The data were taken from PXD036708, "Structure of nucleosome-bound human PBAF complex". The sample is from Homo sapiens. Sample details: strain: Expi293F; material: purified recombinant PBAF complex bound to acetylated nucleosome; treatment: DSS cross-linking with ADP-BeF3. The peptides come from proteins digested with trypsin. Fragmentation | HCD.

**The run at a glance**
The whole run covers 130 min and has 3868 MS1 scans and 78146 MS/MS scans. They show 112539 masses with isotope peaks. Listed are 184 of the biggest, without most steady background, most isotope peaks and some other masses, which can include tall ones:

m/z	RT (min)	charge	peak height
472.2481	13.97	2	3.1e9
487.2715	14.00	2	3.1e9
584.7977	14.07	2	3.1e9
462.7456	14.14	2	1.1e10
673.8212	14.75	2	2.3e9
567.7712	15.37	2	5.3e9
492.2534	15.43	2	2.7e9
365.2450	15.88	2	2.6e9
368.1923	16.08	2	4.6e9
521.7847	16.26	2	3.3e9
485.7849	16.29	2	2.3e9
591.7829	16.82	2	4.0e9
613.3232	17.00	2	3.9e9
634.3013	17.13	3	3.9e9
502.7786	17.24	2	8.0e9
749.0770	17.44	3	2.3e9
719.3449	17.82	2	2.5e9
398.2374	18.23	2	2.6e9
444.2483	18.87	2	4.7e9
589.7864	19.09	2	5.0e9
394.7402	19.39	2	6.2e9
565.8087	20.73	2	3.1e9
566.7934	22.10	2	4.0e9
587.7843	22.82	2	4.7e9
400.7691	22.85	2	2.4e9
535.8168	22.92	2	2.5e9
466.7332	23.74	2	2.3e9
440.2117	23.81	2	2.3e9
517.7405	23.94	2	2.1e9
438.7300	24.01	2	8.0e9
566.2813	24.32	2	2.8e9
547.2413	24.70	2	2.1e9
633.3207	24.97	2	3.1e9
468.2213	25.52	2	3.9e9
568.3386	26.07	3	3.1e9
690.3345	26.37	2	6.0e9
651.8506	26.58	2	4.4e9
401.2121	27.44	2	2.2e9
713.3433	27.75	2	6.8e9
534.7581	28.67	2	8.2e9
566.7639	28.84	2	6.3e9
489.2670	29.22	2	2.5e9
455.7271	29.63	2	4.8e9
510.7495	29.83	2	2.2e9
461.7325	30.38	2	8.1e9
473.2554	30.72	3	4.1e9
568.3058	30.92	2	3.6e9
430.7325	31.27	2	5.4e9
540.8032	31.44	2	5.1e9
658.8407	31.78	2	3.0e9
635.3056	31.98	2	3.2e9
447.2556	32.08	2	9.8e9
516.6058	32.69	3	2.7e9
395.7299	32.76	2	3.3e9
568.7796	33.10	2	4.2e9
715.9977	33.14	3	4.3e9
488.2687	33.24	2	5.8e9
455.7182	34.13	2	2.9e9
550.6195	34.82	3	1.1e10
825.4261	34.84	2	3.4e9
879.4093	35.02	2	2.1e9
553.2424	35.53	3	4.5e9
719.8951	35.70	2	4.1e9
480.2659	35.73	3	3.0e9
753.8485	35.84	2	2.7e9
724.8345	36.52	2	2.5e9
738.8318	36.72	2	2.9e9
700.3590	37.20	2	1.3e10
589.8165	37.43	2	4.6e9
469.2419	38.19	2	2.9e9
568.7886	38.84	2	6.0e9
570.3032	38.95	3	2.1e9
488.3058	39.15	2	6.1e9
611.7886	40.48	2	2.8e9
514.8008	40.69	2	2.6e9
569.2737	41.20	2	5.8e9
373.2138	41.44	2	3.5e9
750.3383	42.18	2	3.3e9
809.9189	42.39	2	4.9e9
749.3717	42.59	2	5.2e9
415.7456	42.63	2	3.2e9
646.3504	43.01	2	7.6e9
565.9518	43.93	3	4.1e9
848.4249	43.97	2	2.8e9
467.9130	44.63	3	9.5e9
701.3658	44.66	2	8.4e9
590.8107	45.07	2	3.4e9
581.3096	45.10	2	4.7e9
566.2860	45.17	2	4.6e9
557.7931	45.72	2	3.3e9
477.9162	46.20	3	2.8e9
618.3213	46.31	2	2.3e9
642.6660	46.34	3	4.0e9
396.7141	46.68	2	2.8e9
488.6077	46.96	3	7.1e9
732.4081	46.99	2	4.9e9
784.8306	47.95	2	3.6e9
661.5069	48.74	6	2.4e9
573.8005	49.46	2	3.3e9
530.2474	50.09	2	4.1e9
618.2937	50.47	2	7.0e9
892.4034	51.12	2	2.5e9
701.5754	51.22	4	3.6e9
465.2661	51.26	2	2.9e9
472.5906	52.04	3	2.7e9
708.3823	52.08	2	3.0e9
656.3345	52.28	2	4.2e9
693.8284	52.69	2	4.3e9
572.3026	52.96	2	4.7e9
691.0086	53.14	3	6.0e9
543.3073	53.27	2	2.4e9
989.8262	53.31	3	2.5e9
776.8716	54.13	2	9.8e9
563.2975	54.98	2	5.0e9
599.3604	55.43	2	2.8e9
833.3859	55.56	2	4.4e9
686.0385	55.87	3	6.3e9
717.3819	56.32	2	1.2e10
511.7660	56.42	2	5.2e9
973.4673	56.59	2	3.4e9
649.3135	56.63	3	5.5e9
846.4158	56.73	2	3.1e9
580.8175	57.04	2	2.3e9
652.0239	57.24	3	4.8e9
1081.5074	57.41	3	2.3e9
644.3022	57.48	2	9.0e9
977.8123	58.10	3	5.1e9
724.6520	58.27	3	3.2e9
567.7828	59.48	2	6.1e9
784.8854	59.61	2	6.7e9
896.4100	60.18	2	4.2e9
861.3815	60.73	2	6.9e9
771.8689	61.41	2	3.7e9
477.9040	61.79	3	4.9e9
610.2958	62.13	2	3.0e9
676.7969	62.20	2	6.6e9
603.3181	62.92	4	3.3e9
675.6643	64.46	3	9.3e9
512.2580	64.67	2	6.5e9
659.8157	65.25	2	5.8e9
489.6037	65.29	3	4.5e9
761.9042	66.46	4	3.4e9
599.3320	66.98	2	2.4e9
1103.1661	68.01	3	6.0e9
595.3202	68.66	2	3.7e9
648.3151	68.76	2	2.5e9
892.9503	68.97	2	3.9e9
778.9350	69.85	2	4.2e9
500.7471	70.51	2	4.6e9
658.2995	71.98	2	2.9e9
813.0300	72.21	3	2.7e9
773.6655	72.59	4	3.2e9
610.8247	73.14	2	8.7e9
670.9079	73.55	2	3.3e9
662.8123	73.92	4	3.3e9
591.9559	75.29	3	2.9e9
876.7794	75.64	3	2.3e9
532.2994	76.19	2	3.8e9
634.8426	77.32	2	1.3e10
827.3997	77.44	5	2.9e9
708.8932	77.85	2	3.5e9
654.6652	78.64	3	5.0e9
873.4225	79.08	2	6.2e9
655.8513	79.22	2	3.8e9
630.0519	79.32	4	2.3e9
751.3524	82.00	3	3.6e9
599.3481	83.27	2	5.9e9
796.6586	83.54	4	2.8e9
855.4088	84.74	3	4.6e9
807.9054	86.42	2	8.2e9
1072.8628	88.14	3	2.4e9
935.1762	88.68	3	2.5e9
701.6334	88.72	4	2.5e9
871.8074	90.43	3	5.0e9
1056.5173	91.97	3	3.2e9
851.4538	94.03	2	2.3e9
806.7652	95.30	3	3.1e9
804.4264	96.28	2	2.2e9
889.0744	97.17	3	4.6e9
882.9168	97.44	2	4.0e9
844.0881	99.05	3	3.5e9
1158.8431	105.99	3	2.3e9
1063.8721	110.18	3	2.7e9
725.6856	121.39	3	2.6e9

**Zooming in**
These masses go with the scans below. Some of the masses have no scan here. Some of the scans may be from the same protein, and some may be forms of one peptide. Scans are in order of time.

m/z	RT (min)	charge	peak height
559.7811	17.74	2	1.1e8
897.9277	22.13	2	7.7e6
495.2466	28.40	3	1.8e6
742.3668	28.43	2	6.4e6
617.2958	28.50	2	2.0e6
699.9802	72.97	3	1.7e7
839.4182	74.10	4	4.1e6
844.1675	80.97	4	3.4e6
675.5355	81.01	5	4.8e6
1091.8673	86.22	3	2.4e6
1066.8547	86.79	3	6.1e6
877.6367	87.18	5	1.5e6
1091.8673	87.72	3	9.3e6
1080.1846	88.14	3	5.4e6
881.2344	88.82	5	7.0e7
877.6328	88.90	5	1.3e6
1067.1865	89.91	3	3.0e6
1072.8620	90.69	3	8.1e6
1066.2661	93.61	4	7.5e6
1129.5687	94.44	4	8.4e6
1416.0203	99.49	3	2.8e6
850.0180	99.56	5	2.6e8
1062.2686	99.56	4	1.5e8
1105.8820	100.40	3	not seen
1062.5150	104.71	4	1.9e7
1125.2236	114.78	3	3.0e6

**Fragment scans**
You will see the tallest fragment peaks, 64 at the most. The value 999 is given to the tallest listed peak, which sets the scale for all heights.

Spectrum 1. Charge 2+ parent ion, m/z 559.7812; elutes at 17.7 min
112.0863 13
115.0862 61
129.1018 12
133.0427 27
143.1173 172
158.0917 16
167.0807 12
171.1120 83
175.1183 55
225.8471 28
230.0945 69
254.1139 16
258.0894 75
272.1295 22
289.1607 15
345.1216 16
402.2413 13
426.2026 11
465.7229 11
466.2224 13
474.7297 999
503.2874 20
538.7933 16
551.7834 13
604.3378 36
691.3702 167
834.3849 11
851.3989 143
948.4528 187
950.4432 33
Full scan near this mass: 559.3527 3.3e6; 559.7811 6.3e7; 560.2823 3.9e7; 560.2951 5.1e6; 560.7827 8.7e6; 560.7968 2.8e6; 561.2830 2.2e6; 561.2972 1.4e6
Best candidate: AVPC[Carbamidomethyl]STTINR
Chance of being right: 0.99
Protein: SWI/SNF-related matrix-associated actin-dependent regulator of chromatin subfamily B member 1 (SMARCB1, Q12824)
Peak identities: 175.12 [y1] | 289.16 [y2] | 402.24 [y3] | 503.29 [y4] | 604.34 [y5] | 691.37 [y6] | 851.40 [y7] | 426.20 [y7^2+] | 948.45 [y8] | 474.73 [y8^2+] | 171.11 [b2] | 158.09 [y1-17] | 465.72 [y8-18^2+] | 143.12 [a2] | 230.09 [PC[Carbamidomethyl]-28 internal] | 258.09 [PC[Carbamidomethyl] internal] | 345.12 [PC[Carbamidomethyl]S internal] | 112.09 [imm R-17] | 133.04 [imm C(cam)]

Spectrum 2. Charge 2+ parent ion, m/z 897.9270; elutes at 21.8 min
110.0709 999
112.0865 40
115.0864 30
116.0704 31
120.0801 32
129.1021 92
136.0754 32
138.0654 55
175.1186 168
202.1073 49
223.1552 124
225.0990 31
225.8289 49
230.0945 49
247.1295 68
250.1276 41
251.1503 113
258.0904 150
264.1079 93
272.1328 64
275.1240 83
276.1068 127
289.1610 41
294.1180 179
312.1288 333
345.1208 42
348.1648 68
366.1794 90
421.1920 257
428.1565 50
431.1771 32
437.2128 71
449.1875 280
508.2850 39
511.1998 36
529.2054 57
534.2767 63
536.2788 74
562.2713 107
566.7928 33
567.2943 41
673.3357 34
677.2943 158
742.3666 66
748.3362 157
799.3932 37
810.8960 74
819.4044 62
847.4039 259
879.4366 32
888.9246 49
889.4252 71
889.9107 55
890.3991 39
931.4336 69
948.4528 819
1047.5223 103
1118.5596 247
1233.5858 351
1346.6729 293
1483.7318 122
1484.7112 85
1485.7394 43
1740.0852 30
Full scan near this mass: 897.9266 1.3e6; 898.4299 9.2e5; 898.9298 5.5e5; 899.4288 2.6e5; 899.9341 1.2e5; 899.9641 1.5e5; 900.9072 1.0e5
Relative to scan 1, the neutral mass is about 676.29 Da heavier. Shared peaks include that scan's y1, y2 and y8. Shifted by that mass: scan 1's b2 to 847.40 (b8 here).
Best candidate: SSHHLDAVPC[Carbamidomethyl]STTINR
Chance of being right: 0.99
Protein: SWI/SNF-related matrix-associated actin-dependent regulator of chromatin subfamily B member 1 (SMARCB1, Q12824)
Peak identities: 175.12 [y1] | 289.16 [y2] | 948.45 [y8] | 1047.52 [y9] | 1118.56 [y10] | 1233.59 [y11] | 1346.67 [y12] | 1483.73 [y13] | 742.37 [y13^2+] | 810.90 [y14^2+] | 312.13 [b3] | 449.19 [b4] | 562.27 [b5] | 677.29 [b6] | 748.34 [b7] | 847.40 [b8] | 272.13 [y2-17] | 931.43 [y8-17] | 294.12 [b3-18] | 431.18 [b4-18] | 421.19 [a4] | 534.28 [a5] | 819.40 [a8] | 888.92 [precursor-18^2+] | 223.16 [HL-28 internal] | 225.10 [SH internal] | 230.09 [PC[Carbamidomethyl]-28 internal] | 247.13 [HH-28 internal] | 251.15 [HL internal] | 258.09 [PC[Carbamidomethyl] internal] | 275.12 [HH internal] | 345.12 [PC[Carbamidomethyl]S internal] | 437.21 [HLDA internal] | 110.07 [imm H] | 112.09 [imm R-17] | 889.43 [precursor-18^2+ iso1]

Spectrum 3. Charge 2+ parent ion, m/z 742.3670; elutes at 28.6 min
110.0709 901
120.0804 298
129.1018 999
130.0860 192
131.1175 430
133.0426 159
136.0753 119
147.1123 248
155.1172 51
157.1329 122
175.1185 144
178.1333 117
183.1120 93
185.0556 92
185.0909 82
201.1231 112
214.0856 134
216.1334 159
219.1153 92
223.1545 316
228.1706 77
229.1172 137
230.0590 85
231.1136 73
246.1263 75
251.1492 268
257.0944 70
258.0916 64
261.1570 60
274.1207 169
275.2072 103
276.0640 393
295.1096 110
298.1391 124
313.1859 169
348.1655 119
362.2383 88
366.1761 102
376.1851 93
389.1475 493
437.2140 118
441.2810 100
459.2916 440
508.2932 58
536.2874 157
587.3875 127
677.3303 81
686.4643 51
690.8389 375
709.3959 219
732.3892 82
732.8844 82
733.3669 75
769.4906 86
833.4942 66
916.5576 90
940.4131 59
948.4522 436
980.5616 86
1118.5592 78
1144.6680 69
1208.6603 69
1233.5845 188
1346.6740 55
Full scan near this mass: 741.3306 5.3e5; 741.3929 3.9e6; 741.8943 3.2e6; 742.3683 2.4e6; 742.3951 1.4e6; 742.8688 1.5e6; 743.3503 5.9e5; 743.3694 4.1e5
Against scan 2, this peptide measures about 311.12 Da lighter. Recurring here: that scan's y1, y8, y10, y11 and y12. Shifted by that mass: scan 2's b5 to 251.15 (b2 here), b6 to 366.18 (b3 here), b7 to 437.21 (b4 here), b8 to 536.29 (b5 here).
Best candidate: HLDAVPC[Carbamidomethyl]STTINR
Chance of being right: 0.99
Protein: SWI/SNF-related matrix-associated actin-dependent regulator of chromatin subfamily B member 1 (SMARCB1, Q12824)
Peak identities: 175.12 [y1] | 948.45 [y8] | 1118.56 [y10] | 1233.58 [y11] | 1346.67 [y12] | 251.15 [b2] | 366.18 [b3] | 437.21 [b4] | 536.29 [b5] | 348.17 [b3-18] | 223.15 [a2] | 733.37 [precursor-18^2+] | 110.07 [imm H] | 133.04 [imm C(cam)]

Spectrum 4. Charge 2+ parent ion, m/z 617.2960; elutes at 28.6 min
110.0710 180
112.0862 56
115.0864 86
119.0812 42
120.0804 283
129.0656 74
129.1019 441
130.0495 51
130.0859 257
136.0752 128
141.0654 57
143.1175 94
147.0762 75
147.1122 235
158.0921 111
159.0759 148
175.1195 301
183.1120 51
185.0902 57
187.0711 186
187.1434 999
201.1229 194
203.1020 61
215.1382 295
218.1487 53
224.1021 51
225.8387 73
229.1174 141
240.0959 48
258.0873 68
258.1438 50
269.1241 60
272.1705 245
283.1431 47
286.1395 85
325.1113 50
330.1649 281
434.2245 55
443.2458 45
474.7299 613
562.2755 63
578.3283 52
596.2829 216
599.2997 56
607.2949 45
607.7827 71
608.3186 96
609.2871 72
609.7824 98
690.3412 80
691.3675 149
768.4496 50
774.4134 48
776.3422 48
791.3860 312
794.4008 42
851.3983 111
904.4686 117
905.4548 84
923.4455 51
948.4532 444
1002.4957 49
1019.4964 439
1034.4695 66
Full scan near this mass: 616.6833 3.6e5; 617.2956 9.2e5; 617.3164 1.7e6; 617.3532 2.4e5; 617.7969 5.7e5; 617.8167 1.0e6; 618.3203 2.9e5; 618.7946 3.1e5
Compared with scan 1, the neutral mass is about 115.03 Da heavier. Shared peaks include that scan's y1, y6, y7, y8 and y8^2+. Moved by the same mass: scan 1's b2 to 286.14 (b3 here).
Best candidate: DAVPC[Carbamidomethyl]STTINR
Chance of being right: 0.99
Protein: SWI/SNF-related matrix-associated actin-dependent regulator of chromatin subfamily B member 1 (SMARCB1, Q12824)
Peak identities: 175.12 [y1] | 691.37 [y6] | 851.40 [y7] | 948.45 [y8] | 474.73 [y8^2+] | 187.07 [b2] | 286.14 [b3] | 158.09 [y1-17] | 159.08 [a2] | 258.14 [a3] | 112.09 [imm R-17]

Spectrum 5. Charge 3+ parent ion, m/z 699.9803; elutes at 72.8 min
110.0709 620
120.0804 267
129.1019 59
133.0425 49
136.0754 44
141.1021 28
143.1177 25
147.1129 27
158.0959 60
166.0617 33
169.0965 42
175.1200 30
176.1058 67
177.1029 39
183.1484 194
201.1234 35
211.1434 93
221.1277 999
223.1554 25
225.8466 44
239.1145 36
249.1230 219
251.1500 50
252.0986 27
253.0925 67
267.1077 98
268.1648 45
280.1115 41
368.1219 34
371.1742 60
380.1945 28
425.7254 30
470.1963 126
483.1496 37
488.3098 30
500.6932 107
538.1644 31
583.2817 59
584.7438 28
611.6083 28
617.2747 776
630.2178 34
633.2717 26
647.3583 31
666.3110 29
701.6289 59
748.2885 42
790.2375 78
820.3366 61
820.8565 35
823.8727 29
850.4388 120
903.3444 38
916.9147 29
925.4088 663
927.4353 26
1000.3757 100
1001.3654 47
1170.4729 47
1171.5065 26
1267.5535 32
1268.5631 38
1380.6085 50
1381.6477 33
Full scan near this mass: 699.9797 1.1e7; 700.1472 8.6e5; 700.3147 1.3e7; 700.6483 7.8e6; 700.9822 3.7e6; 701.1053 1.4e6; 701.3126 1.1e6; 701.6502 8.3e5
Best candidate: TFPLC[Carbamidomethyl]FDDHDPAVIHENA
Chance of being right: 0.80
Protein: SWI/SNF-related matrix-associated actin-dependent regulator of chromatin subfamily B member 1 (SMARCB1, Q12824), if the peptide is right
Peak identities: 470.20 [y4] | 583.28 [y5] | 850.44 [y8] | 425.73 [y8^2+] | 820.34 [y14^2+] | 925.41 [y16^2+] | 617.27 [y16^3+] | 249.12 [b2] | 221.13 [a2] | 141.10 [PA-28 internal] | 169.10 [PA internal] | 183.15 [PL-28 internal] | 211.14 [PL internal] | 223.16 [IH-28 internal] | 239.11 [HE-28 internal] | 251.15 [IH internal] | 253.09 [DH internal] | 267.11 [HE internal] | 268.16 [PAV internal] | 368.12 [DDH internal] | 371.17 [PLC[Carbamidomethyl] internal] | 380.19 [IHE internal] | 633.27 [PLC[Carbamidomethyl]FD internal] | 110.07 [imm H] | 120.08 [imm F] | 133.04 [imm C(cam)]

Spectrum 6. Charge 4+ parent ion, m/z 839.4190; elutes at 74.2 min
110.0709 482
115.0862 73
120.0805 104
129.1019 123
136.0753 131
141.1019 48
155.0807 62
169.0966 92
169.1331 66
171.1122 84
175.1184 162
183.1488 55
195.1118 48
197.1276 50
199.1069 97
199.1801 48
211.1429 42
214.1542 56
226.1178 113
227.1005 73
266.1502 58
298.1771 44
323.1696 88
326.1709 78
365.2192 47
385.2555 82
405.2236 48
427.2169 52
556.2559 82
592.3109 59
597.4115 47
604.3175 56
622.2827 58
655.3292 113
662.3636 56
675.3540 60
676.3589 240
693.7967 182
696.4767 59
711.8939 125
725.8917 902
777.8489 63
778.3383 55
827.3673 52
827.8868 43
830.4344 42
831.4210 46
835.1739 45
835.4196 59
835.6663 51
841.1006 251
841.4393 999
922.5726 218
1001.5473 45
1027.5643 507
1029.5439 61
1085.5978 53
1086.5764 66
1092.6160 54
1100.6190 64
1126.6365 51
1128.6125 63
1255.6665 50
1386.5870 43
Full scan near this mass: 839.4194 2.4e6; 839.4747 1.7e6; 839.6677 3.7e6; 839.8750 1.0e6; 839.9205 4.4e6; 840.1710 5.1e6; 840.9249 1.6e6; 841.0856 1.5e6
Best candidate: RTFPLC[Carbamidomethyl]FD[Dehydrated]DHDPAVIHENASQPEVLVPIR
Chance of being right: 0.10
Lower-ranked matches: RTFPLC[Carbamidomethyl]FDD[Dehydrated]HDPAVIHENASQPEVLVPIR, probability 0.10; RTFPLC[Carbamidomethyl]FDDHD[Dehydrated]PAVIHENASQPEVLVPIR, probability 0.10
Protein: SWI/SNF-related matrix-associated actin-dependent regulator of chromatin subfamily B member 1 (SMARCB1, Q12824), if the peptide is right
Peak identities for the first candidate: 175.12 [y1] | 385.26 [y3] | 597.41 [y5] | 696.48 [y6] | 922.57 [y8] | 405.22 [b3] | 1386.59 [b11] | 693.80 [b11^2+] | 777.85 [b13^2+] | 827.37 [b14^2+] | 835.17 [precursor-17^4+] | 326.17 [PEV internal] | 110.07 [imm H] | 120.08 [imm F] | 835.42 [precursor-17^4+ iso1] | 835.67 [precursor-17^4+ iso2]

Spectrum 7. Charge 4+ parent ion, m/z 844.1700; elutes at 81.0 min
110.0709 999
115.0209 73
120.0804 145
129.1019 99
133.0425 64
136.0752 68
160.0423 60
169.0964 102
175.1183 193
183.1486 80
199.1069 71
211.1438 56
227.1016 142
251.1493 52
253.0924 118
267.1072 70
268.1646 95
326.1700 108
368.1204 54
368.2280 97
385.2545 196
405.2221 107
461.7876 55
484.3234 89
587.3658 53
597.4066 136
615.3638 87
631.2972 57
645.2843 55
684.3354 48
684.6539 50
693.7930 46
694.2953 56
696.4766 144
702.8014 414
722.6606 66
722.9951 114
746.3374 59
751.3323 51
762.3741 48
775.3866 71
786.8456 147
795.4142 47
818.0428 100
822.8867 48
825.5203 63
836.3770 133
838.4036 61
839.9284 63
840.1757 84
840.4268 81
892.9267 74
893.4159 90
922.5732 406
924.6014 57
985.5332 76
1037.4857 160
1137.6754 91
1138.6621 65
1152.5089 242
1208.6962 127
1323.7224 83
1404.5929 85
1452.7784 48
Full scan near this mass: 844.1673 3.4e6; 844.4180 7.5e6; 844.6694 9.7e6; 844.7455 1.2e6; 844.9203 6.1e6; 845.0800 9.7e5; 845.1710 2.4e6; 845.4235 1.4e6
Best candidate: RTFPLC[Carbamidomethyl]FDDHDPAVIHEN[Deamidated]ASQPEVLVPIR
Chance of being right: 0.98
Protein: SWI/SNF-related matrix-associated actin-dependent regulator of chromatin subfamily B member 1 (SMARCB1, Q12824)
Peak identities: 175.12 [y1] | 385.25 [y3] | 484.32 [y4] | 597.41 [y5] | 696.48 [y6] | 825.52 [y7] | 922.57 [y8] | 461.79 [y8^2+] | 1137.68 [y10] | 1208.70 [y11] | 1323.72 [y12] | 1452.78 [y13] | 795.41 [y14^2+] | 985.53 [y18^2+] | 405.22 [b3] | 615.36 [b5] | 775.39 [b6] | 1037.49 [b8] | 1152.51 [b9] | 645.28 [b10^2+] | 1404.59 [b11] | 702.80 [b11^2+] | 751.33 [b12^2+] | 786.85 [b13^2+] | 836.38 [b14^2+] | 892.93 [b15^2+] | 722.66 [b18^3+] | 746.34 [b19^3+] | 818.04 [b21^3+] | 368.23 [y3-17] | 693.79 [b11-18^2+] | 694.30 [b11-17^2+] | 587.37 [a5] | 169.10 [PA internal] | 183.15 [PL-28 internal] | 199.11 [PE-28 internal] | 211.14 [PL internal] | 227.10 [PE internal] | 251.15 [IH internal] | 253.09 [DH internal] | 267.11 [HE internal] | 268.16 [PAV internal] | 326.17 [PEV internal] | 368.12 [DDH internal] | 110.07 [imm H] | 120.08 [imm F] | 133.04 [imm C(cam)] | 723.00 [b18^3+ iso1]

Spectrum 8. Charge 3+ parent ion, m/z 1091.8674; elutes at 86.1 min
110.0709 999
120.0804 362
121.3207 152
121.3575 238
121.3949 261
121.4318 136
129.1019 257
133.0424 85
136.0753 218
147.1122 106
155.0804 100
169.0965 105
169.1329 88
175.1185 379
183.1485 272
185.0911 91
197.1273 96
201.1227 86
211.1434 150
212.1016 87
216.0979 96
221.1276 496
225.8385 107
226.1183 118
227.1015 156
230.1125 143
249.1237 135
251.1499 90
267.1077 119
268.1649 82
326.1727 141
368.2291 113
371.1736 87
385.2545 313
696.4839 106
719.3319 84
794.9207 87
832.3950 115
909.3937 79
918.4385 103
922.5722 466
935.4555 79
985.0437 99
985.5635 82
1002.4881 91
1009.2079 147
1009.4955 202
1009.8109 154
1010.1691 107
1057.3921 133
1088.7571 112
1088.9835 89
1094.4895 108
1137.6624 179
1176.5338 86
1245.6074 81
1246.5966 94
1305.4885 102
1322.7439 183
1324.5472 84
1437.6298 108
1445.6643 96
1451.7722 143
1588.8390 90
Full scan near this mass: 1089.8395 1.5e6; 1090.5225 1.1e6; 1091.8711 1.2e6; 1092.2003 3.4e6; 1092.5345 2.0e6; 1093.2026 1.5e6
Best candidate: unassigned

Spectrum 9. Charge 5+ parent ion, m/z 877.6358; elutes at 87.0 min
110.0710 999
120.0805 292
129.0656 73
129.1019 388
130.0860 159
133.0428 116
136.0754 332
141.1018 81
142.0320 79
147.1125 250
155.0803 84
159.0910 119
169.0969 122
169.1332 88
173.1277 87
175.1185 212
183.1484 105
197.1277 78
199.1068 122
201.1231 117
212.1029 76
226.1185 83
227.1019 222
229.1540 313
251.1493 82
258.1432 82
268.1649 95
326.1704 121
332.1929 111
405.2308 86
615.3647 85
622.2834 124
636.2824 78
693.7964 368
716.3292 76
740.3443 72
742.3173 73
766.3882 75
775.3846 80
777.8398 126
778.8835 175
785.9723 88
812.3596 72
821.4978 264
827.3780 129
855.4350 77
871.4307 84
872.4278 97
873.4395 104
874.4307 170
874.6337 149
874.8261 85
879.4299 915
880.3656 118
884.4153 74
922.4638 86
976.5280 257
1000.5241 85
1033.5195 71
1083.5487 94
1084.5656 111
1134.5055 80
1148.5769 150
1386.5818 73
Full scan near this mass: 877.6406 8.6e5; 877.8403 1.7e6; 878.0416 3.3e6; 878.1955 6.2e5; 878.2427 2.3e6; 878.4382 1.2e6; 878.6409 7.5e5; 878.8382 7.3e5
Best candidate: RTFPLC[Carbamidomethyl]FD[Dehydrated]DHDPAVIHENASQPEVLVPIRLDMEIDGQK
Chance of being right: 0.20
Lower-ranked matches: RTFPLC[Carbamidomethyl]FDD[Dehydrated]HDPAVIHENASQPEVLVPIRLDMEIDGQK, probability 0.20
Protein: SWI/SNF-related matrix-associated actin-dependent regulator of chromatin subfamily B member 1 (SMARCB1, Q12824), if the peptide is right
Peak identities for the first candidate: 147.11 [y1] | 332.19 [y3] | 976.53 [y17^2+] | 873.44 [y23^3+] | 405.23 [b3] | 615.36 [b5] | 775.38 [b6] | 922.46 [b7] | 1134.51 [b9] | 636.28 [b10^2+] | 1386.58 [b11] | 693.80 [b11^2+] | 742.32 [b12^2+] | 777.84 [b13^2+] | 827.38 [b14^2+] | 716.33 [b18^3+] | 129.10 [y1-18] | 130.09 [y1-17] | 258.14 [y2-17] | 268.16 [PAV internal] | 326.17 [PEV internal] | 110.07 [imm H] | 120.08 [imm F] | 133.04 [imm C(cam)]

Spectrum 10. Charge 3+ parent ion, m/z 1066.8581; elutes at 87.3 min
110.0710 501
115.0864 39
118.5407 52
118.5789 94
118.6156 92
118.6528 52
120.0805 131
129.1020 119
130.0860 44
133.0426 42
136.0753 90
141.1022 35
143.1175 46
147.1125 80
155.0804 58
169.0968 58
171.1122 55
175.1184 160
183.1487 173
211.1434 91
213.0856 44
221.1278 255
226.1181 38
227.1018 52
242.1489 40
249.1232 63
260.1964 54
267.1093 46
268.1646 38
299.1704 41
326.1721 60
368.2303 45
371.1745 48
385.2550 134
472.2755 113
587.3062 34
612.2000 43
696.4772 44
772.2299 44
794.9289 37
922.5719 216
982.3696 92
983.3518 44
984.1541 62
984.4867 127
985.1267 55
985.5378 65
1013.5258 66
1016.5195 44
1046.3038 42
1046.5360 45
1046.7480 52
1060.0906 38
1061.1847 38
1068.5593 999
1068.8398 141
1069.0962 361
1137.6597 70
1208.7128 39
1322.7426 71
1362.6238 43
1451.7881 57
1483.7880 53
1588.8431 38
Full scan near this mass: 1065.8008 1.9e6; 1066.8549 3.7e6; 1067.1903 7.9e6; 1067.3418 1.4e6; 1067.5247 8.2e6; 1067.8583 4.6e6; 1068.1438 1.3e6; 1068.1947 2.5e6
Best candidate: TFPLC[Carbamidomethyl]FD[Dehydrated]DHDPAVIHENASQPEVLVPIR
Chance of being right: 0.10
Lower-ranked matches: TFPLC[Carbamidomethyl]FDD[Dehydrated]HDPAVIHENASQPEVLVPIR, probability 0.10; TFPLC[Carbamidomethyl]FDDHD[Dehydrated]PAVIHENASQPEVLVPIR, probability 0.10
Protein: SWI/SNF-related matrix-associated actin-dependent regulator of chromatin subfamily B member 1 (SMARCB1, Q12824), if the peptide is right
Peak identities for the first candidate: 175.12 [y1] | 385.26 [y3] | 696.48 [y6] | 922.57 [y8] | 1137.66 [y10] | 1208.71 [y11] | 1322.74 [y12] | 1451.79 [y13] | 1588.84 [y14] | 794.93 [y14^2+] | 984.15 [y26^3+] | 249.12 [b2] | 368.23 [y3-17] | 221.13 [a2] | 1061.18 [precursor-17^3+] | 268.16 [PAV internal] | 326.17 [PEV internal] | 371.17 [PLC[Carbamidomethyl] internal] | 110.07 [imm H] | 120.08 [imm F] | 133.04 [imm C(cam)] | 984.49 [y26^3+ iso1]

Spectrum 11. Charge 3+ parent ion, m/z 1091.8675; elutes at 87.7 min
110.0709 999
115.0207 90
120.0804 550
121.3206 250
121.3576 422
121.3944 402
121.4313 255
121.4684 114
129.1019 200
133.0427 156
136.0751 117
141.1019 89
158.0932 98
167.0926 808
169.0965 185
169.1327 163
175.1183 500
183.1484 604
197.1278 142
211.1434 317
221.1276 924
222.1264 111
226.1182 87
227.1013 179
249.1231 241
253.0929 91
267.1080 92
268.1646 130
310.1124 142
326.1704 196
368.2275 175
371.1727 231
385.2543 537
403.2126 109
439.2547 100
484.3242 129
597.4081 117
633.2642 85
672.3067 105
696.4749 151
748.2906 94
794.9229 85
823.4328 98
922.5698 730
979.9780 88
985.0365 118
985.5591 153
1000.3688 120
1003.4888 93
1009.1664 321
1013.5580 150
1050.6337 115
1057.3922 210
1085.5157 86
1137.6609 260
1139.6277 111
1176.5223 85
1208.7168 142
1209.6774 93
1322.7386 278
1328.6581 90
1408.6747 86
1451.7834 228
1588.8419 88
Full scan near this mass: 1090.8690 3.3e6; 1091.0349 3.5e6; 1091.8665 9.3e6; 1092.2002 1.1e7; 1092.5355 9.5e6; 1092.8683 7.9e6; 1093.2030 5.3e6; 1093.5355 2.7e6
Best candidate: TFPLC[Carbamidomethyl]FDDH[Carbamidomethyl]DPAVIHENASQPEVLVPIR
Chance of being right: 0.25
Lower-ranked matches: TFPLC[Carbamidomethyl]FDDHDPAVIH[Carbamidomethyl]ENASQPEVLVPIR, probability 0.15; TFPLC[Carbamidomethyl]FDDHD[Carbamidomethyl]PAVIHENASQPEVLVPIR, probability 0.05; TFPLC[Carbamidomethyl]FDD[Carbamidomethyl]HDPAVIHENASQPEVLVPIR, probability 0.05
Protein: SWI/SNF-related matrix-associated actin-dependent regulator of chromatin subfamily B member 1 (SMARCB1, Q12824), if the peptide is right
Peak identities for the first candidate: 175.12 [y1] | 385.25 [y3] | 484.32 [y4] | 597.41 [y5] | 696.47 [y6] | 922.57 [y8] | 1050.63 [y9] | 1137.66 [y10] | 1322.74 [y12] | 1451.78 [y13] | 1588.84 [y14] | 794.92 [y14^2+] | 985.04 [y18^2+] | 1009.17 [y26^3+] | 249.12 [b2] | 1176.52 [b20^2+] | 158.09 [y1-17] | 368.23 [y3-17] | 221.13 [a2] | 141.10 [PA-28 internal] | 169.10 [PA internal] | 169.13 [VP-28 internal] | 183.15 [PL-28 internal] | 197.13 [VP internal] | 211.14 [PL internal] | 226.12 [QP internal] | 227.10 [PE internal] | 267.11 [HE internal] | 268.16 [PAV internal] | 310.11 [DH[Carbamidomethyl] internal] | 326.17 [PEV internal] | 371.17 [PLC[Carbamidomethyl] internal] | 439.25 [PEVL internal] | 748.29 [PLC[Carbamidomethyl]FDD internal] | 110.07 [imm H] | 120.08 [imm F] | 133.04 [imm C(cam)]

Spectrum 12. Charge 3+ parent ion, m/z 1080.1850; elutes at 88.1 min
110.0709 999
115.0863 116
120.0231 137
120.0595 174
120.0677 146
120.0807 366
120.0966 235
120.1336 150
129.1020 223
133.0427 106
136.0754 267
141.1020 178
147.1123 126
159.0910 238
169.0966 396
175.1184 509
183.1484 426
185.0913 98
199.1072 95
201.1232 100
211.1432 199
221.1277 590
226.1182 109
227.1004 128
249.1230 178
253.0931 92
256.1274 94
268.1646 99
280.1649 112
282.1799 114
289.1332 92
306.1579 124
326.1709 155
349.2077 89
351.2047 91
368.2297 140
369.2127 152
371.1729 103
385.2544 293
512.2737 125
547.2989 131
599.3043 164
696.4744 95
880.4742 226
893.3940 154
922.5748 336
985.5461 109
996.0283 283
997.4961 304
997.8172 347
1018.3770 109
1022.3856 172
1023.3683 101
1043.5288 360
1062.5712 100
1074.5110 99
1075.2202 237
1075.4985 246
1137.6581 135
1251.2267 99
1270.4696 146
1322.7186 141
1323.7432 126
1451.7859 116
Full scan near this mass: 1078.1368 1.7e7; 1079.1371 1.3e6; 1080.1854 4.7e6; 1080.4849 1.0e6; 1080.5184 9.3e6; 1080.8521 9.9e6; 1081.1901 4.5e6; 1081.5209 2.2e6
Best candidate: TFPLC[Carbamidomethyl]FDDHDPAVIHENASQPEVLVPIR and a sodium ion in place of a proton (+21.982 Da), position not fixed by the fragments
Chance of being right: 0.40
Protein: SWI/SNF-related matrix-associated actin-dependent regulator of chromatin subfamily B member 1 (SMARCB1, Q12824), if the peptide is right
Peak identities: 175.12 [y1] | 385.25 [y3] | 696.47 [y6] | 922.57 [y8] | 1137.66 [y10] | 1451.79 [y13] | 249.12 [b2] | 1270.47 [b10] | 368.23 [y3-17] | 221.13 [a2] | 1074.51 [precursor-17^3+] | 268.16 [PAV internal] | 326.17 [PEV internal] | 371.17 [PLC[Carbamidomethyl] internal] | 110.07 [imm H] | 120.08 [imm F] | 133.04 [imm C(cam)]

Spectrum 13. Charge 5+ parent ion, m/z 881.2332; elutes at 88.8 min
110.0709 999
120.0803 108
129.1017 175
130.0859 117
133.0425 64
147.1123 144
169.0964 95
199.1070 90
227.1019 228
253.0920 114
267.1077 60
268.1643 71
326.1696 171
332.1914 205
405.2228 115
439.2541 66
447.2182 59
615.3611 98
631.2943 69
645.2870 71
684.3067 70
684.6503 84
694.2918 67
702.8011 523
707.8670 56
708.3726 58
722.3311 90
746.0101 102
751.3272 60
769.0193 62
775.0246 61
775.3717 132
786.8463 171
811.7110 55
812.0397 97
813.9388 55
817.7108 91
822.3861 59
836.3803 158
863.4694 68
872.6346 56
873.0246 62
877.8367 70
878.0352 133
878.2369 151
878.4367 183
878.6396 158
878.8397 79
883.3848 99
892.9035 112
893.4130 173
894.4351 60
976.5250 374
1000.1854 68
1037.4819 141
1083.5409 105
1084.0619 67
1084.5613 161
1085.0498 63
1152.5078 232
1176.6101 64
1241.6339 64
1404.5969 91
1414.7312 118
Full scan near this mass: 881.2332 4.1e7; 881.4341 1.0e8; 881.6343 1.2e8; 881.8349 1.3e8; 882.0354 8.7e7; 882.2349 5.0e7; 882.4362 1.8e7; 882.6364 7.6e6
Against scan 7, the neutral mass is about 1028.48 Da heavier. Recurring here: scan 7's b8, b9, b10^2+, b11, b11^2+, b12^2+, b13^2+ and b14^2+.
Best candidate: RTFPLC[Carbamidomethyl]FDDHDPAVIHENASQPEVLVPIRLDMEIDGQK
Chance of being right: 0.99
Protein: SWI/SNF-related matrix-associated actin-dependent regulator of chromatin subfamily B member 1 (SMARCB1, Q12824)
Peak identities: 147.11 [y1] | 332.19 [y3] | 447.22 [y4] | 1414.73 [y12] | 707.87 [y12^2+] | 813.94 [y14^2+] | 976.53 [y17^2+] | 1084.06 [y19^2+] | 1176.61 [y21^2+] | 1000.19 [y27^3+] | 405.22 [b3] | 615.36 [b5] | 1037.48 [b8] | 1152.51 [b9] | 645.29 [b10^2+] | 1404.60 [b11] | 702.80 [b11^2+] | 751.33 [b12^2+] | 786.85 [b13^2+] | 836.38 [b14^2+] | 722.33 [b18^3+] | 746.01 [b19^3+] | 775.02 [b20^3+] | 817.71 [b21^3+] | 129.10 [y1-18] | 130.09 [y1-17] | 694.29 [b11-17^2+] | 877.84 [precursor-17^5+] | 169.10 [PA internal] | 199.11 [PE-28 internal] | 227.10 [PE internal] | 253.09 [DH internal] | 267.11 [HE internal] | 268.16 [PAV internal] | 326.17 [PEV internal] | 439.25 [PEVL internal] | 110.07 [imm H] | 120.08 [imm F] | 133.04 [imm C(cam)] | 708.37 [y12^2+ iso1] | 878.04 [precursor-17^5+ iso1] | 878.24 [precursor-17^5+ iso2] | 878.44 [precursor-17^5+ iso3] | 1084.56 [y19^2+ iso1]

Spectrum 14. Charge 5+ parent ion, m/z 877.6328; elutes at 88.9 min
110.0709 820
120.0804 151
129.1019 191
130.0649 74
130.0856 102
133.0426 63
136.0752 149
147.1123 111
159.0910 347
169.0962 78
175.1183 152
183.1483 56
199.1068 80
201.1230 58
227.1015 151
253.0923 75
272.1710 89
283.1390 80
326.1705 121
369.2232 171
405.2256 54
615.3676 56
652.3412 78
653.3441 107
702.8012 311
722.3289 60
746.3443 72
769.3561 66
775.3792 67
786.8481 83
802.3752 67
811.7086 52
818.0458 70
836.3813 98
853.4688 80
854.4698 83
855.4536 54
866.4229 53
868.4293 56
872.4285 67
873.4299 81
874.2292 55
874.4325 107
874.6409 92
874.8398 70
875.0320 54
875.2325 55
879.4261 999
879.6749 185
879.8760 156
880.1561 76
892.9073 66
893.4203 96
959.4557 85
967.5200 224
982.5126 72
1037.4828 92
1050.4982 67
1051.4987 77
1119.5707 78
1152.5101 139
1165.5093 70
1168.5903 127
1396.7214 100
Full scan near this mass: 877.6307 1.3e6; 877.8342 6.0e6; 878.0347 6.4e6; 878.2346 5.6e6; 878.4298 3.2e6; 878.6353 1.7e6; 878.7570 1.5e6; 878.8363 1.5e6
Best candidate: RTFPLC[Carbamidomethyl]FDDHDPAVIHENASQPEVLVPIRLDMEID[Dehydrated]GQK
Chance of being right: 0.25
Lower-ranked matches: RTFPLC[Carbamidomethyl]FDDHDPAVIHENASQPEVLVPIRLDME[Dehydrated]IDGQK, probability 0.10
Protein: SWI/SNF-related matrix-associated actin-dependent regulator of chromatin subfamily B member 1 (SMARCB1, Q12824), if the peptide is right
Peak identities for the first candidate: 147.11 [y1] | 802.38 [y7] | 1396.72 [y12] | 854.47 [y15^2+] | 967.52 [y17^2+] | 405.23 [b3] | 615.37 [b5] | 775.38 [b6] | 1037.48 [b8] | 1152.51 [b9] | 702.80 [b11^2+] | 786.85 [b13^2+] | 836.38 [b14^2+] | 722.33 [b18^3+] | 129.10 [y1-18] | 130.09 [y1-17] | 874.23 [precursor-17^5+] | 326.17 [PEV internal] | 110.07 [imm H] | 120.08 [imm F] | 133.04 [imm C(cam)] | 874.43 [precursor-17^5+ iso1] | 874.64 [precursor-17^5+ iso2] | 874.84 [precursor-17^5+ iso3]

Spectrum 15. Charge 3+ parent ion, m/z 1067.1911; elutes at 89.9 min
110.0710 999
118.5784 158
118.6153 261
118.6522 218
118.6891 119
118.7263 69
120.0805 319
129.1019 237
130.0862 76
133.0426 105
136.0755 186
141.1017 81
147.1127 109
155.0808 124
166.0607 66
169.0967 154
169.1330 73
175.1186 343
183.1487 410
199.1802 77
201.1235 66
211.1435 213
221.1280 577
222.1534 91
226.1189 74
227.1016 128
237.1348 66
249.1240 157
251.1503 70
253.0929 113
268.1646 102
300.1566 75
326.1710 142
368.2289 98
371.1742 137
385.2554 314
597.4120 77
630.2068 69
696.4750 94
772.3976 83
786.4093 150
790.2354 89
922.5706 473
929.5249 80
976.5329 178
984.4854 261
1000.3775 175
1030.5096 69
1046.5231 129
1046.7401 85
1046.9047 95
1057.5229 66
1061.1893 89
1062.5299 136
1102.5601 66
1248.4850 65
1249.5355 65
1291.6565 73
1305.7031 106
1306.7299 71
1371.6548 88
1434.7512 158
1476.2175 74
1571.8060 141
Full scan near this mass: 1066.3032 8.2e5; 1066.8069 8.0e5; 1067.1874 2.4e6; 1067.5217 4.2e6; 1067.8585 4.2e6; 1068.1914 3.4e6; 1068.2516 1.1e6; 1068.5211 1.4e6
Best candidate: TFPLC[Carbamidomethyl]FDDHDPAVIHEN[Ammonia-loss]ASQPEVLVPIR
Chance of being right: 0.30
Lower-ranked matches: TFPLC[Carbamidomethyl]FDDHDPAVIHENASQ[Ammonia-loss]PEVLVPIR, probability 0.10
Protein: SWI/SNF-related matrix-associated actin-dependent regulator of chromatin subfamily B member 1 (SMARCB1, Q12824), if the peptide is right
Peak identities for the first candidate: 175.12 [y1] | 385.26 [y3] | 597.41 [y5] | 696.48 [y6] | 922.57 [y8] | 1305.70 [y12] | 1434.75 [y13] | 1571.81 [y14] | 786.41 [y14^2+] | 976.53 [y18^2+] | 1102.56 [y20^2+] | 1476.22 [y26^2+] | 984.49 [y26^3+] | 249.12 [b2] | 1248.49 [b10] | 368.23 [y3-17] | 221.13 [a2] | 1061.19 [precursor-18^3+] | 141.10 [PA-28 internal] | 169.10 [PA internal] | 183.15 [PL-28 internal] | 211.14 [PL internal] | 226.12 [QP internal] | 227.10 [PE internal] | 251.15 [IH internal] | 253.09 [DH internal] | 268.16 [PAV internal] | 326.17 [PEV internal] | 371.17 [PLC[Carbamidomethyl] internal] | 110.07 [imm H] | 120.08 [imm F] | 133.04 [imm C(cam)]

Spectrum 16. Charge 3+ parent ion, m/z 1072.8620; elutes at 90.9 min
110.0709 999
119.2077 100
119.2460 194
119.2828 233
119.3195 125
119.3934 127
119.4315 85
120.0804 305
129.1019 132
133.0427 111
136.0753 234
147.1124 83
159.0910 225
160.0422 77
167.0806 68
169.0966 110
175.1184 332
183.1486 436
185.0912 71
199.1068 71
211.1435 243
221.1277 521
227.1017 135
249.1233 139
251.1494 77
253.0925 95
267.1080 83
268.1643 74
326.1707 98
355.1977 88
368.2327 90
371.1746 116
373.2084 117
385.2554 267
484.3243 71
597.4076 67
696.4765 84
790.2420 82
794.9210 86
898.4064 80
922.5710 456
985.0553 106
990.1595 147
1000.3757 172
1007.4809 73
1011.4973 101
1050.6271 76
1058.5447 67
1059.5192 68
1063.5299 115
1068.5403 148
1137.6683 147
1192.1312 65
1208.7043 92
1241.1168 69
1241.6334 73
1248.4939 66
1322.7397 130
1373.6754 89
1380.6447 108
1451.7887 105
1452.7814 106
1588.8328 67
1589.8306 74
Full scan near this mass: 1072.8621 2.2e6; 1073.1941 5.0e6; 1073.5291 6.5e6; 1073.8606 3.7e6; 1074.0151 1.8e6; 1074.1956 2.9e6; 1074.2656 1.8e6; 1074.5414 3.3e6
Relative to scan 7, this peptide measures about 157.09 Da lighter. The peaks in common include that scan's y1, y3, y4, y5, y6, y8, y10 and y11.
Best candidate: TFPLC[Carbamidomethyl]FDDHDPAVIHENASQPEVLVPIR
Chance of being right: 0.99
Protein: SWI/SNF-related matrix-associated actin-dependent regulator of chromatin subfamily B member 1 (SMARCB1, Q12824)
Peak identities: 175.12 [y1] | 385.26 [y3] | 484.32 [y4] | 597.41 [y5] | 696.48 [y6] | 922.57 [y8] | 1050.63 [y9] | 1137.67 [y10] | 1208.70 [y11] | 1322.74 [y12] | 1451.79 [y13] | 1588.83 [y14] | 794.92 [y14^2+] | 985.06 [y18^2+] | 990.16 [y26^3+] | 249.12 [b2] | 1248.49 [b10] | 368.23 [y3-17] | 221.13 [a2] | 169.10 [PA internal] | 183.15 [PL-28 internal] | 199.11 [PE-28 internal] | 211.14 [PL internal] | 227.10 [PE internal] | 251.15 [IH internal] | 253.09 [DH internal] | 267.11 [HE internal] | 268.16 [PAV internal] | 326.17 [PEV internal] | 371.17 [PLC[Carbamidomethyl] internal] | 110.07 [imm H] | 120.08 [imm F] | 133.04 [imm C(cam)] | 1452.78 [y13 iso1] | 1589.83 [y14 iso1]

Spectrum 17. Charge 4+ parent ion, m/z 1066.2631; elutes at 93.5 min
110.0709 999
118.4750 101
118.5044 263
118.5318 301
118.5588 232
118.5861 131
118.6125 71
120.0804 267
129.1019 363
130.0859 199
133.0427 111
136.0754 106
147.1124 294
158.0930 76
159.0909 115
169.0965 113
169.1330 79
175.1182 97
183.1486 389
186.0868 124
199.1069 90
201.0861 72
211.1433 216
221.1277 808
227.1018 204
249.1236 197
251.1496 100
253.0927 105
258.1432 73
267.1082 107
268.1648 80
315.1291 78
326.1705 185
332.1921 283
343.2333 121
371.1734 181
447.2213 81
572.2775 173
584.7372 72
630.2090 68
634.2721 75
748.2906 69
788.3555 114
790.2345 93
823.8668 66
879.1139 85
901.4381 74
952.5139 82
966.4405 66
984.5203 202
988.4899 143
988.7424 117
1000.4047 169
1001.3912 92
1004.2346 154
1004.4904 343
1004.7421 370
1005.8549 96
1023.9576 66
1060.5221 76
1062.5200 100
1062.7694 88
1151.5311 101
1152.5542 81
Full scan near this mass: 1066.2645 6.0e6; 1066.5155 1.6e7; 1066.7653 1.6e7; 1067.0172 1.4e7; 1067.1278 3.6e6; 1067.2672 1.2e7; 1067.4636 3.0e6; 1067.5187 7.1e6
Relative to scan 13, this peptide measures about 140.11 Da lighter. Shared peaks include scan 13's y1, y3 and y4.
Best candidate: TFPLC[Carbamidomethyl]FDDHDPAVIHENASQPEVLVPIRLDM[Oxidation]EIDGQK
Chance of being right: 0.60
Protein: SWI/SNF-related matrix-associated actin-dependent regulator of chromatin subfamily B member 1 (SMARCB1, Q12824), if the peptide is right
Peak identities: 147.11 [y1] | 332.19 [y3] | 447.22 [y4] | 984.52 [y17^2+] | 1004.23 [y35^4+] | 249.12 [b2] | 129.10 [y1-18] | 130.09 [y1-17] | 258.14 [y2-17] | 221.13 [a2] | 268.16 [PAV internal] | 315.13 [ENA internal] | 326.17 [PEV internal] | 371.17 [PLC[Carbamidomethyl] internal] | 748.29 [PLC[Carbamidomethyl]FDD internal] | 110.07 [imm H] | 120.08 [imm F] | 133.04 [imm C(cam)] | 1004.49 [y35^4+ iso1] | 1004.74 [y35^4+ iso2]

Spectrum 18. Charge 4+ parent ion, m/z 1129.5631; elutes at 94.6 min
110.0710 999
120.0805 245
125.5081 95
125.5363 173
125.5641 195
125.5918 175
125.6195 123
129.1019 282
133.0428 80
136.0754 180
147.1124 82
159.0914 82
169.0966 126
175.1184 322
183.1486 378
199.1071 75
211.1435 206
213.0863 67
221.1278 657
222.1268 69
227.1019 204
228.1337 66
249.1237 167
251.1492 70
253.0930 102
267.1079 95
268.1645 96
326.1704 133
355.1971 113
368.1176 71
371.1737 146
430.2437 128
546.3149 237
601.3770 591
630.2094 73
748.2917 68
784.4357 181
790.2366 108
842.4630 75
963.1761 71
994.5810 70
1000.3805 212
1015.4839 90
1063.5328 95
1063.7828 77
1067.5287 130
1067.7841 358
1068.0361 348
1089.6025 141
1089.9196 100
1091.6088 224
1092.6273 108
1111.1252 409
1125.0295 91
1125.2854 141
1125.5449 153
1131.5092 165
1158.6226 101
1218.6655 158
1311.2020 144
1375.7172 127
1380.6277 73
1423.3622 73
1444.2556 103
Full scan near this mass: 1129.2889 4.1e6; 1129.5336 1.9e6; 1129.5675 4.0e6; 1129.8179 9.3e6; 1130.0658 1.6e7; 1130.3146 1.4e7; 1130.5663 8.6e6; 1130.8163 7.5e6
Compared with scan 16, the neutral mass is about 1298.66 Da heavier. Shared peaks include that scan's b2 and y1. Moved by the same mass, divided by the ion's charge: scan 16's y14^2+ to 1444.26 (y25^2+ here).
Best candidate: TFPLC[Carbamidomethyl]FDDHDPAVIHENASQPEVLVPIRLDMEIDGQKLR
Chance of being right: 0.90
Protein: SWI/SNF-related matrix-associated actin-dependent regulator of chromatin subfamily B member 1 (SMARCB1, Q12824)
Peak identities: 175.12 [y1] | 601.38 [y5] | 842.46 [y14^2+] | 1111.13 [y19^2+] | 1218.67 [y21^2+] | 1311.20 [y23^2+] | 1375.72 [y24^2+] | 1444.26 [y25^2+] | 963.18 [y25^3+] | 1089.92 [y29^3+] | 1067.53 [y37^4+] | 249.12 [b2] | 221.13 [a2] | 268.16 [PAV internal] | 326.17 [PEV internal] | 368.12 [DDH internal] | 371.17 [PLC[Carbamidomethyl] internal] | 748.29 [PLC[Carbamidomethyl]FDD internal] | 110.07 [imm H] | 120.08 [imm F] | 133.04 [imm C(cam)] | 1067.78 [y37^4+ iso1] | 1068.04 [y37^4+ iso2]

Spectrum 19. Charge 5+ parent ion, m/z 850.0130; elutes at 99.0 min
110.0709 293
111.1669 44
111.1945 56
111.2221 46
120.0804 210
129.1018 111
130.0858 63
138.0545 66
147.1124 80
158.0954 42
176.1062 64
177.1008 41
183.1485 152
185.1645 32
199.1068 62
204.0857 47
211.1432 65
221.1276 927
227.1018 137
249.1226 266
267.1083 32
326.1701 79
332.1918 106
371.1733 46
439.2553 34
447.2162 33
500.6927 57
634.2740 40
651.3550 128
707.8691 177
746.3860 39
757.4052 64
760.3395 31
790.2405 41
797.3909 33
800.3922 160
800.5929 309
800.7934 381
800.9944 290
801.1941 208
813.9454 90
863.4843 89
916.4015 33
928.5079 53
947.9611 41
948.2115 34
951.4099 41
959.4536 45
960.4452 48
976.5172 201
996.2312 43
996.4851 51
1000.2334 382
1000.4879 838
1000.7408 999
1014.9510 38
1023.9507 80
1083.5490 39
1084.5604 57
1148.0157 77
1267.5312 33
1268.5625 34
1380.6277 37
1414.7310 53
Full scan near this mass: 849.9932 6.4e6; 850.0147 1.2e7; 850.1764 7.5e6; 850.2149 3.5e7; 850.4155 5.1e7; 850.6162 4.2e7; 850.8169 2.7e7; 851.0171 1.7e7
Compared with scan 13, the neutral mass is about 156.10 Da lighter. Shared peaks include scan 13's y1, y3, y4, y12, y12^2+ and y14^2+. Shifted by that mass: scan 13's b3 to 249.12 (b2 here).
Best candidate: TFPLC[Carbamidomethyl]FDDHDPAVIHENASQPEVLVPIRLDMEIDGQK
Chance of being right: 0.90
Protein: SWI/SNF-related matrix-associated actin-dependent regulator of chromatin subfamily B member 1 (SMARCB1, Q12824)
Peak identities: 147.11 [y1] | 332.19 [y3] | 447.22 [y4] | 1414.73 [y12] | 707.87 [y12^2+] | 757.41 [y13^2+] | 813.95 [y14^2+] | 863.48 [y15^2+] | 651.36 [y17^3+] | 800.39 [y35^5+] | 249.12 [b2] | 1148.02 [b20^2+] | 129.10 [y1-18] | 130.09 [y1-17] | 221.13 [a2] | 326.17 [PEV internal] | 371.17 [PLC[Carbamidomethyl] internal] | 439.26 [PEVL internal] | 110.07 [imm H] | 120.08 [imm F] | 800.59 [y35^5+ iso1] | 800.79 [y35^5+ iso2] | 800.99 [y35^5+ iso3]

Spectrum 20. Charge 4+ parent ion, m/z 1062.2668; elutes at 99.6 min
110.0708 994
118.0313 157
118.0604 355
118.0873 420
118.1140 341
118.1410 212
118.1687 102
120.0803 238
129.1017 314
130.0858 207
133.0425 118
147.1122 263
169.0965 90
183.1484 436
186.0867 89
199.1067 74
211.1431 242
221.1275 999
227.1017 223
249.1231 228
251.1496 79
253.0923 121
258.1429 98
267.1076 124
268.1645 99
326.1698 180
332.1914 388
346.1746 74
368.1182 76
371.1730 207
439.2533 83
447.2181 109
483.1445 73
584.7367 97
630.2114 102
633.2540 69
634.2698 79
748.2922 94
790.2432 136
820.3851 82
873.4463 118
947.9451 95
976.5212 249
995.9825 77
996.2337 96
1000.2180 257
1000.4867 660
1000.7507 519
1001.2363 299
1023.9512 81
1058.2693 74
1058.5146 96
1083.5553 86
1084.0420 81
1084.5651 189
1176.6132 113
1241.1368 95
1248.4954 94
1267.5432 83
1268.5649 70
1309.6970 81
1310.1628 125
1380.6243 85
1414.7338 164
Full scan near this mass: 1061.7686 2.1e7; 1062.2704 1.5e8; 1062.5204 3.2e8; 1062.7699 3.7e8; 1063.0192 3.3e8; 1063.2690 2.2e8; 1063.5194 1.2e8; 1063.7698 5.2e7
The same neutral mass as scan 19, in a different charge state. Shared peaks include scan 19's b2, y1, y3, y4 and y12.
Best candidate: TFPLC[Carbamidomethyl]FDDHDPAVIHENASQPEVLVPIRLDMEIDGQK
Chance of being right: 0.90
Protein: SWI/SNF-related matrix-associated actin-dependent regulator of chromatin subfamily B member 1 (SMARCB1, Q12824)
Peak identities: 147.11 [y1] | 332.19 [y3] | 447.22 [y4] | 820.39 [y7] | 1414.73 [y12] | 976.52 [y17^2+] | 1176.61 [y21^2+] | 1241.14 [y22^2+] | 873.45 [y23^3+] | 249.12 [b2] | 346.17 [b3] | 1248.50 [b10] | 129.10 [y1-18] | 130.09 [y1-17] | 258.14 [y2-17] | 221.13 [a2] | 268.16 [PAV internal] | 326.17 [PEV internal] | 368.12 [DDH internal] | 371.17 [PLC[Carbamidomethyl] internal] | 439.25 [PEVL internal] | 483.14 [DDHD internal] | 748.29 [PLC[Carbamidomethyl]FDD internal] | 110.07 [imm H] | 120.08 [imm F] | 133.04 [imm C(cam)]

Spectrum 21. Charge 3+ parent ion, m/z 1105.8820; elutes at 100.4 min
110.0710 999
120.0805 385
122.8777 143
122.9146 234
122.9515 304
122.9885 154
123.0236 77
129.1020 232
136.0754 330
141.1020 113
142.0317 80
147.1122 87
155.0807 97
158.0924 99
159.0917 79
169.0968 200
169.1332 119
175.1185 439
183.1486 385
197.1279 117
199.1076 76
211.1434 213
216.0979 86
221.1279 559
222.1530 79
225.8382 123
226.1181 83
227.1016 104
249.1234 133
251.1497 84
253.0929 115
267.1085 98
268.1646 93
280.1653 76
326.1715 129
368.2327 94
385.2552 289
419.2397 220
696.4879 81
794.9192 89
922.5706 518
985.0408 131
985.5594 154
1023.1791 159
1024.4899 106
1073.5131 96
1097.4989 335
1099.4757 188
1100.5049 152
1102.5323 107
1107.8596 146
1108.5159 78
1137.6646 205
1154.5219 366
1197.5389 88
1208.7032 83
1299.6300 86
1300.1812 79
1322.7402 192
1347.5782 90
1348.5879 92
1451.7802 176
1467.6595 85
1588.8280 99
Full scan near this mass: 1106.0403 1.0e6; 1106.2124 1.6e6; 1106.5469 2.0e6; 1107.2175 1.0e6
Against scan 7, this peptide measures about 58.03 Da lighter. Recurring here: scan 7's y1, y3, y6, y8, y10 and y11.
Best candidate: RTFPLCFDDHDPAVIHENASQPEVLVPIR
Chance of being right: 0.90
Protein: SWI/SNF-related matrix-associated actin-dependent regulator of chromatin subfamily B member 1 (SMARCB1, Q12824)
Peak identities: 175.12 [y1] | 385.26 [y3] | 696.49 [y6] | 922.57 [y8] | 1137.66 [y10] | 1208.70 [y11] | 1322.74 [y12] | 1451.78 [y13] | 1588.83 [y14] | 794.92 [y14^2+] | 985.04 [y18^2+] | 1299.63 [y23^2+] | 1347.58 [b11] | 1197.54 [b21^2+] | 158.09 [y1-17] | 368.23 [y3-17] | 268.16 [PAV internal] | 326.17 [PEV internal] | 110.07 [imm H] | 120.08 [imm F] | 1348.59 [b11 iso1]

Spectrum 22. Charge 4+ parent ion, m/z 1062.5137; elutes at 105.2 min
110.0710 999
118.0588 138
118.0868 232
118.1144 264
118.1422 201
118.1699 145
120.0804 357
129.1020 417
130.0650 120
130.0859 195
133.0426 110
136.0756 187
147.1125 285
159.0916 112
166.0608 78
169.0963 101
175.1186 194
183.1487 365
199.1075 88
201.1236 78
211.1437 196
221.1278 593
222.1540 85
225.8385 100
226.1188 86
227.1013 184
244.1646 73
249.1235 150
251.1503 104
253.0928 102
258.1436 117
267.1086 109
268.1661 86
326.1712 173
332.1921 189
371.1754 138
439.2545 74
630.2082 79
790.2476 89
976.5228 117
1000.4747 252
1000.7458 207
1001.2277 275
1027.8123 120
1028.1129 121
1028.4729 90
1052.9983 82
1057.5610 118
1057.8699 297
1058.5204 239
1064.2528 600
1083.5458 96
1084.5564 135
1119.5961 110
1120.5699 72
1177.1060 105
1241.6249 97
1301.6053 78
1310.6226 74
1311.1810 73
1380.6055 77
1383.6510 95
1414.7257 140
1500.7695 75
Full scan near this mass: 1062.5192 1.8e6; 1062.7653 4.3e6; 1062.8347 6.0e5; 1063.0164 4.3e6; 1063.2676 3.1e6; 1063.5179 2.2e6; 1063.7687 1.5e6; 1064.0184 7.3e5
Compared with scan 20, the neutral mass is about 0.99 Da heavier. The peaks in common include scan 20's b2, y1, y3, y12 and y17^2+. Moved by the same mass, divided by the ion's charge: scan 20's y21^2+ to 1177.11, y22^2+ to 1241.62.
Best candidate: TFPLC[Carbamidomethyl]FDDHDPAVIHEN[Deamidated]ASQPEVLVPIRLDMEIDGQK
Chance of being right: 0.75
Lower-ranked matches: TFPLC[Carbamidomethyl]FDDHDPAVIHENASQ[Deamidated]PEVLVPIRLDMEIDGQK, probability 0.05
Protein: SWI/SNF-related matrix-associated actin-dependent regulator of chromatin subfamily B member 1 (SMARCB1, Q12824)
Peak identities for the first candidate: 147.11 [y1] | 332.19 [y3] | 1414.73 [y12] | 976.52 [y17^2+] | 1119.60 [y20^2+] | 1177.11 [y21^2+] | 1241.62 [y22^2+] | 1084.56 [y29^3+] | 249.12 [b2] | 129.10 [y1-18] | 130.09 [y1-17] | 258.14 [y2-17] | 221.13 [a2] | 268.17 [PAV internal] | 326.17 [PEV internal] | 371.18 [PLC[Carbamidomethyl] internal] | 439.25 [PEVL internal] | 110.07 [imm H] | 120.08 [imm F] | 133.04 [imm C(cam)]

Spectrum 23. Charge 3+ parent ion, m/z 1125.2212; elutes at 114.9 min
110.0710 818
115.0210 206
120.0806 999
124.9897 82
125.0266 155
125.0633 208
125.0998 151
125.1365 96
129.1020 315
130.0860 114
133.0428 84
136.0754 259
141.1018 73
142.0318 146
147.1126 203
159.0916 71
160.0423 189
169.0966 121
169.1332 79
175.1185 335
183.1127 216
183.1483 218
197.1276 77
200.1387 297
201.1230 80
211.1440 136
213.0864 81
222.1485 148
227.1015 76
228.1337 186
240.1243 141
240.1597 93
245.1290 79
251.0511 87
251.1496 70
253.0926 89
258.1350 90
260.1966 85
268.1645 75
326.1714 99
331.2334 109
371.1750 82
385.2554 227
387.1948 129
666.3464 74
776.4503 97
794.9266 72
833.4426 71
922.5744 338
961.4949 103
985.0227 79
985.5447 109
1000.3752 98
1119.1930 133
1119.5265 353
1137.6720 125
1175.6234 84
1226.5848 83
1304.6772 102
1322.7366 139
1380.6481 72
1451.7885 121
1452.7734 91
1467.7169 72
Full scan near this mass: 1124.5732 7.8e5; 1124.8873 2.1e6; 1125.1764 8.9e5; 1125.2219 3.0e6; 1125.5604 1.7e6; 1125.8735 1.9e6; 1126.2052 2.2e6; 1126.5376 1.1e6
Best candidate: no peptide assigned

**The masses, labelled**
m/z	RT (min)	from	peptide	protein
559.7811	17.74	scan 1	AVPC[Carbamidomethyl]STTINR	SMARCB1
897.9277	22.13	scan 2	SSHHLDAVPC[Carbamidomethyl]STTINR	SMARCB1
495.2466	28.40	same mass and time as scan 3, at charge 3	HLDAVPC[Carbamidomethyl]STTINR	SMARCB1
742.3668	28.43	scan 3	HLDAVPC[Carbamidomethyl]STTINR	SMARCB1
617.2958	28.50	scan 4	DAVPC[Carbamidomethyl]STTINR	SMARCB1
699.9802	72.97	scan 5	TFPLC[Carbamidomethyl]FDDHDPAVIHENA (uncertain)	SMARCB1, if the peptide is right
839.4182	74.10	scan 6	RTFPLC[Carbamidomethyl]FD[Dehydrated]DHDPAVIHENASQPEVLVPIR (only a guess)	SMARCB1, if the peptide is right
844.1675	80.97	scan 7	RTFPLC[Carbamidomethyl]FDDHDPAVIHEN[Deamidated]ASQPEVLVPIR	SMARCB1
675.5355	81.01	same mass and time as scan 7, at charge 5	RTFPLC[Carbamidomethyl]FDDHDPAVIHEN[Deamidated]ASQPEVLVPIR	SMARCB1
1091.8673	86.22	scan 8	not assigned	-
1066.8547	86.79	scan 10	TFPLC[Carbamidomethyl]FD[Dehydrated]DHDPAVIHENASQPEVLVPIR (only a guess)	SMARCB1, if the peptide is right
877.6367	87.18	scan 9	RTFPLC[Carbamidomethyl]FD[Dehydrated]DHDPAVIHENASQPEVLVPIRLDMEIDGQK (only a guess)	SMARCB1, if the peptide is right
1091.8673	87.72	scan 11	TFPLC[Carbamidomethyl]FDDH[Carbamidomethyl]DPAVIHENASQPEVLVPIR (only a guess)	SMARCB1, if the peptide is right
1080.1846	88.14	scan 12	TFPLC[Carbamidomethyl]FDDHDPAVIHENASQPEVLVPIR with a sodium ion in place of a proton (+21.982 Da); the site is not settled (only a guess)	SMARCB1, if the peptide is right
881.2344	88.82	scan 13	RTFPLC[Carbamidomethyl]FDDHDPAVIHENASQPEVLVPIRLDMEIDGQK	SMARCB1
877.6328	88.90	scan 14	RTFPLC[Carbamidomethyl]FDDHDPAVIHENASQPEVLVPIRLDMEID[Dehydrated]GQK (only a guess)	SMARCB1, if the peptide is right
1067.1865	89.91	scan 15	TFPLC[Carbamidomethyl]FDDHDPAVIHEN[Ammonia-loss]ASQPEVLVPIR (only a guess)	SMARCB1, if the peptide is right
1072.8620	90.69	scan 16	TFPLC[Carbamidomethyl]FDDHDPAVIHENASQPEVLVPIR	SMARCB1
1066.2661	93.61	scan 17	TFPLC[Carbamidomethyl]FDDHDPAVIHENASQPEVLVPIRLDM[Oxidation]EIDGQK (uncertain)	SMARCB1, if the peptide is right
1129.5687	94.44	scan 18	TFPLC[Carbamidomethyl]FDDHDPAVIHENASQPEVLVPIRLDMEIDGQKLR	SMARCB1
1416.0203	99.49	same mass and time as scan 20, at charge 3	TFPLC[Carbamidomethyl]FDDHDPAVIHENASQPEVLVPIRLDMEIDGQK	SMARCB1
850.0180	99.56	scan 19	TFPLC[Carbamidomethyl]FDDHDPAVIHENASQPEVLVPIRLDMEIDGQK	SMARCB1
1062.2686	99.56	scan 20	TFPLC[Carbamidomethyl]FDDHDPAVIHENASQPEVLVPIRLDMEIDGQK	SMARCB1
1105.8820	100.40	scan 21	RTFPLCFDDHDPAVIHENASQPEVLVPIR	SMARCB1
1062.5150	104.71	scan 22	TFPLC[Carbamidomethyl]FDDHDPAVIHEN[Deamidated]ASQPEVLVPIRLDMEIDGQK (site uncertain)	SMARCB1
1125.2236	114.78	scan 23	not assigned	-

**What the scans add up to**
- Scans 1, 2, 3, 4, 7, 13, 16, 18, 19, 20, 21 and 22: 9 peptides of SWI/SNF-related matrix-associated actin-dependent regulator of chromatin subfamily B member 1 (SMARCB1, Q12824). These scans cover residues 138-153 and 162-201 of its 385 residues. Scans 5, 6, 9, 10, 11, 12, 14, 15 and 17 may belong here too.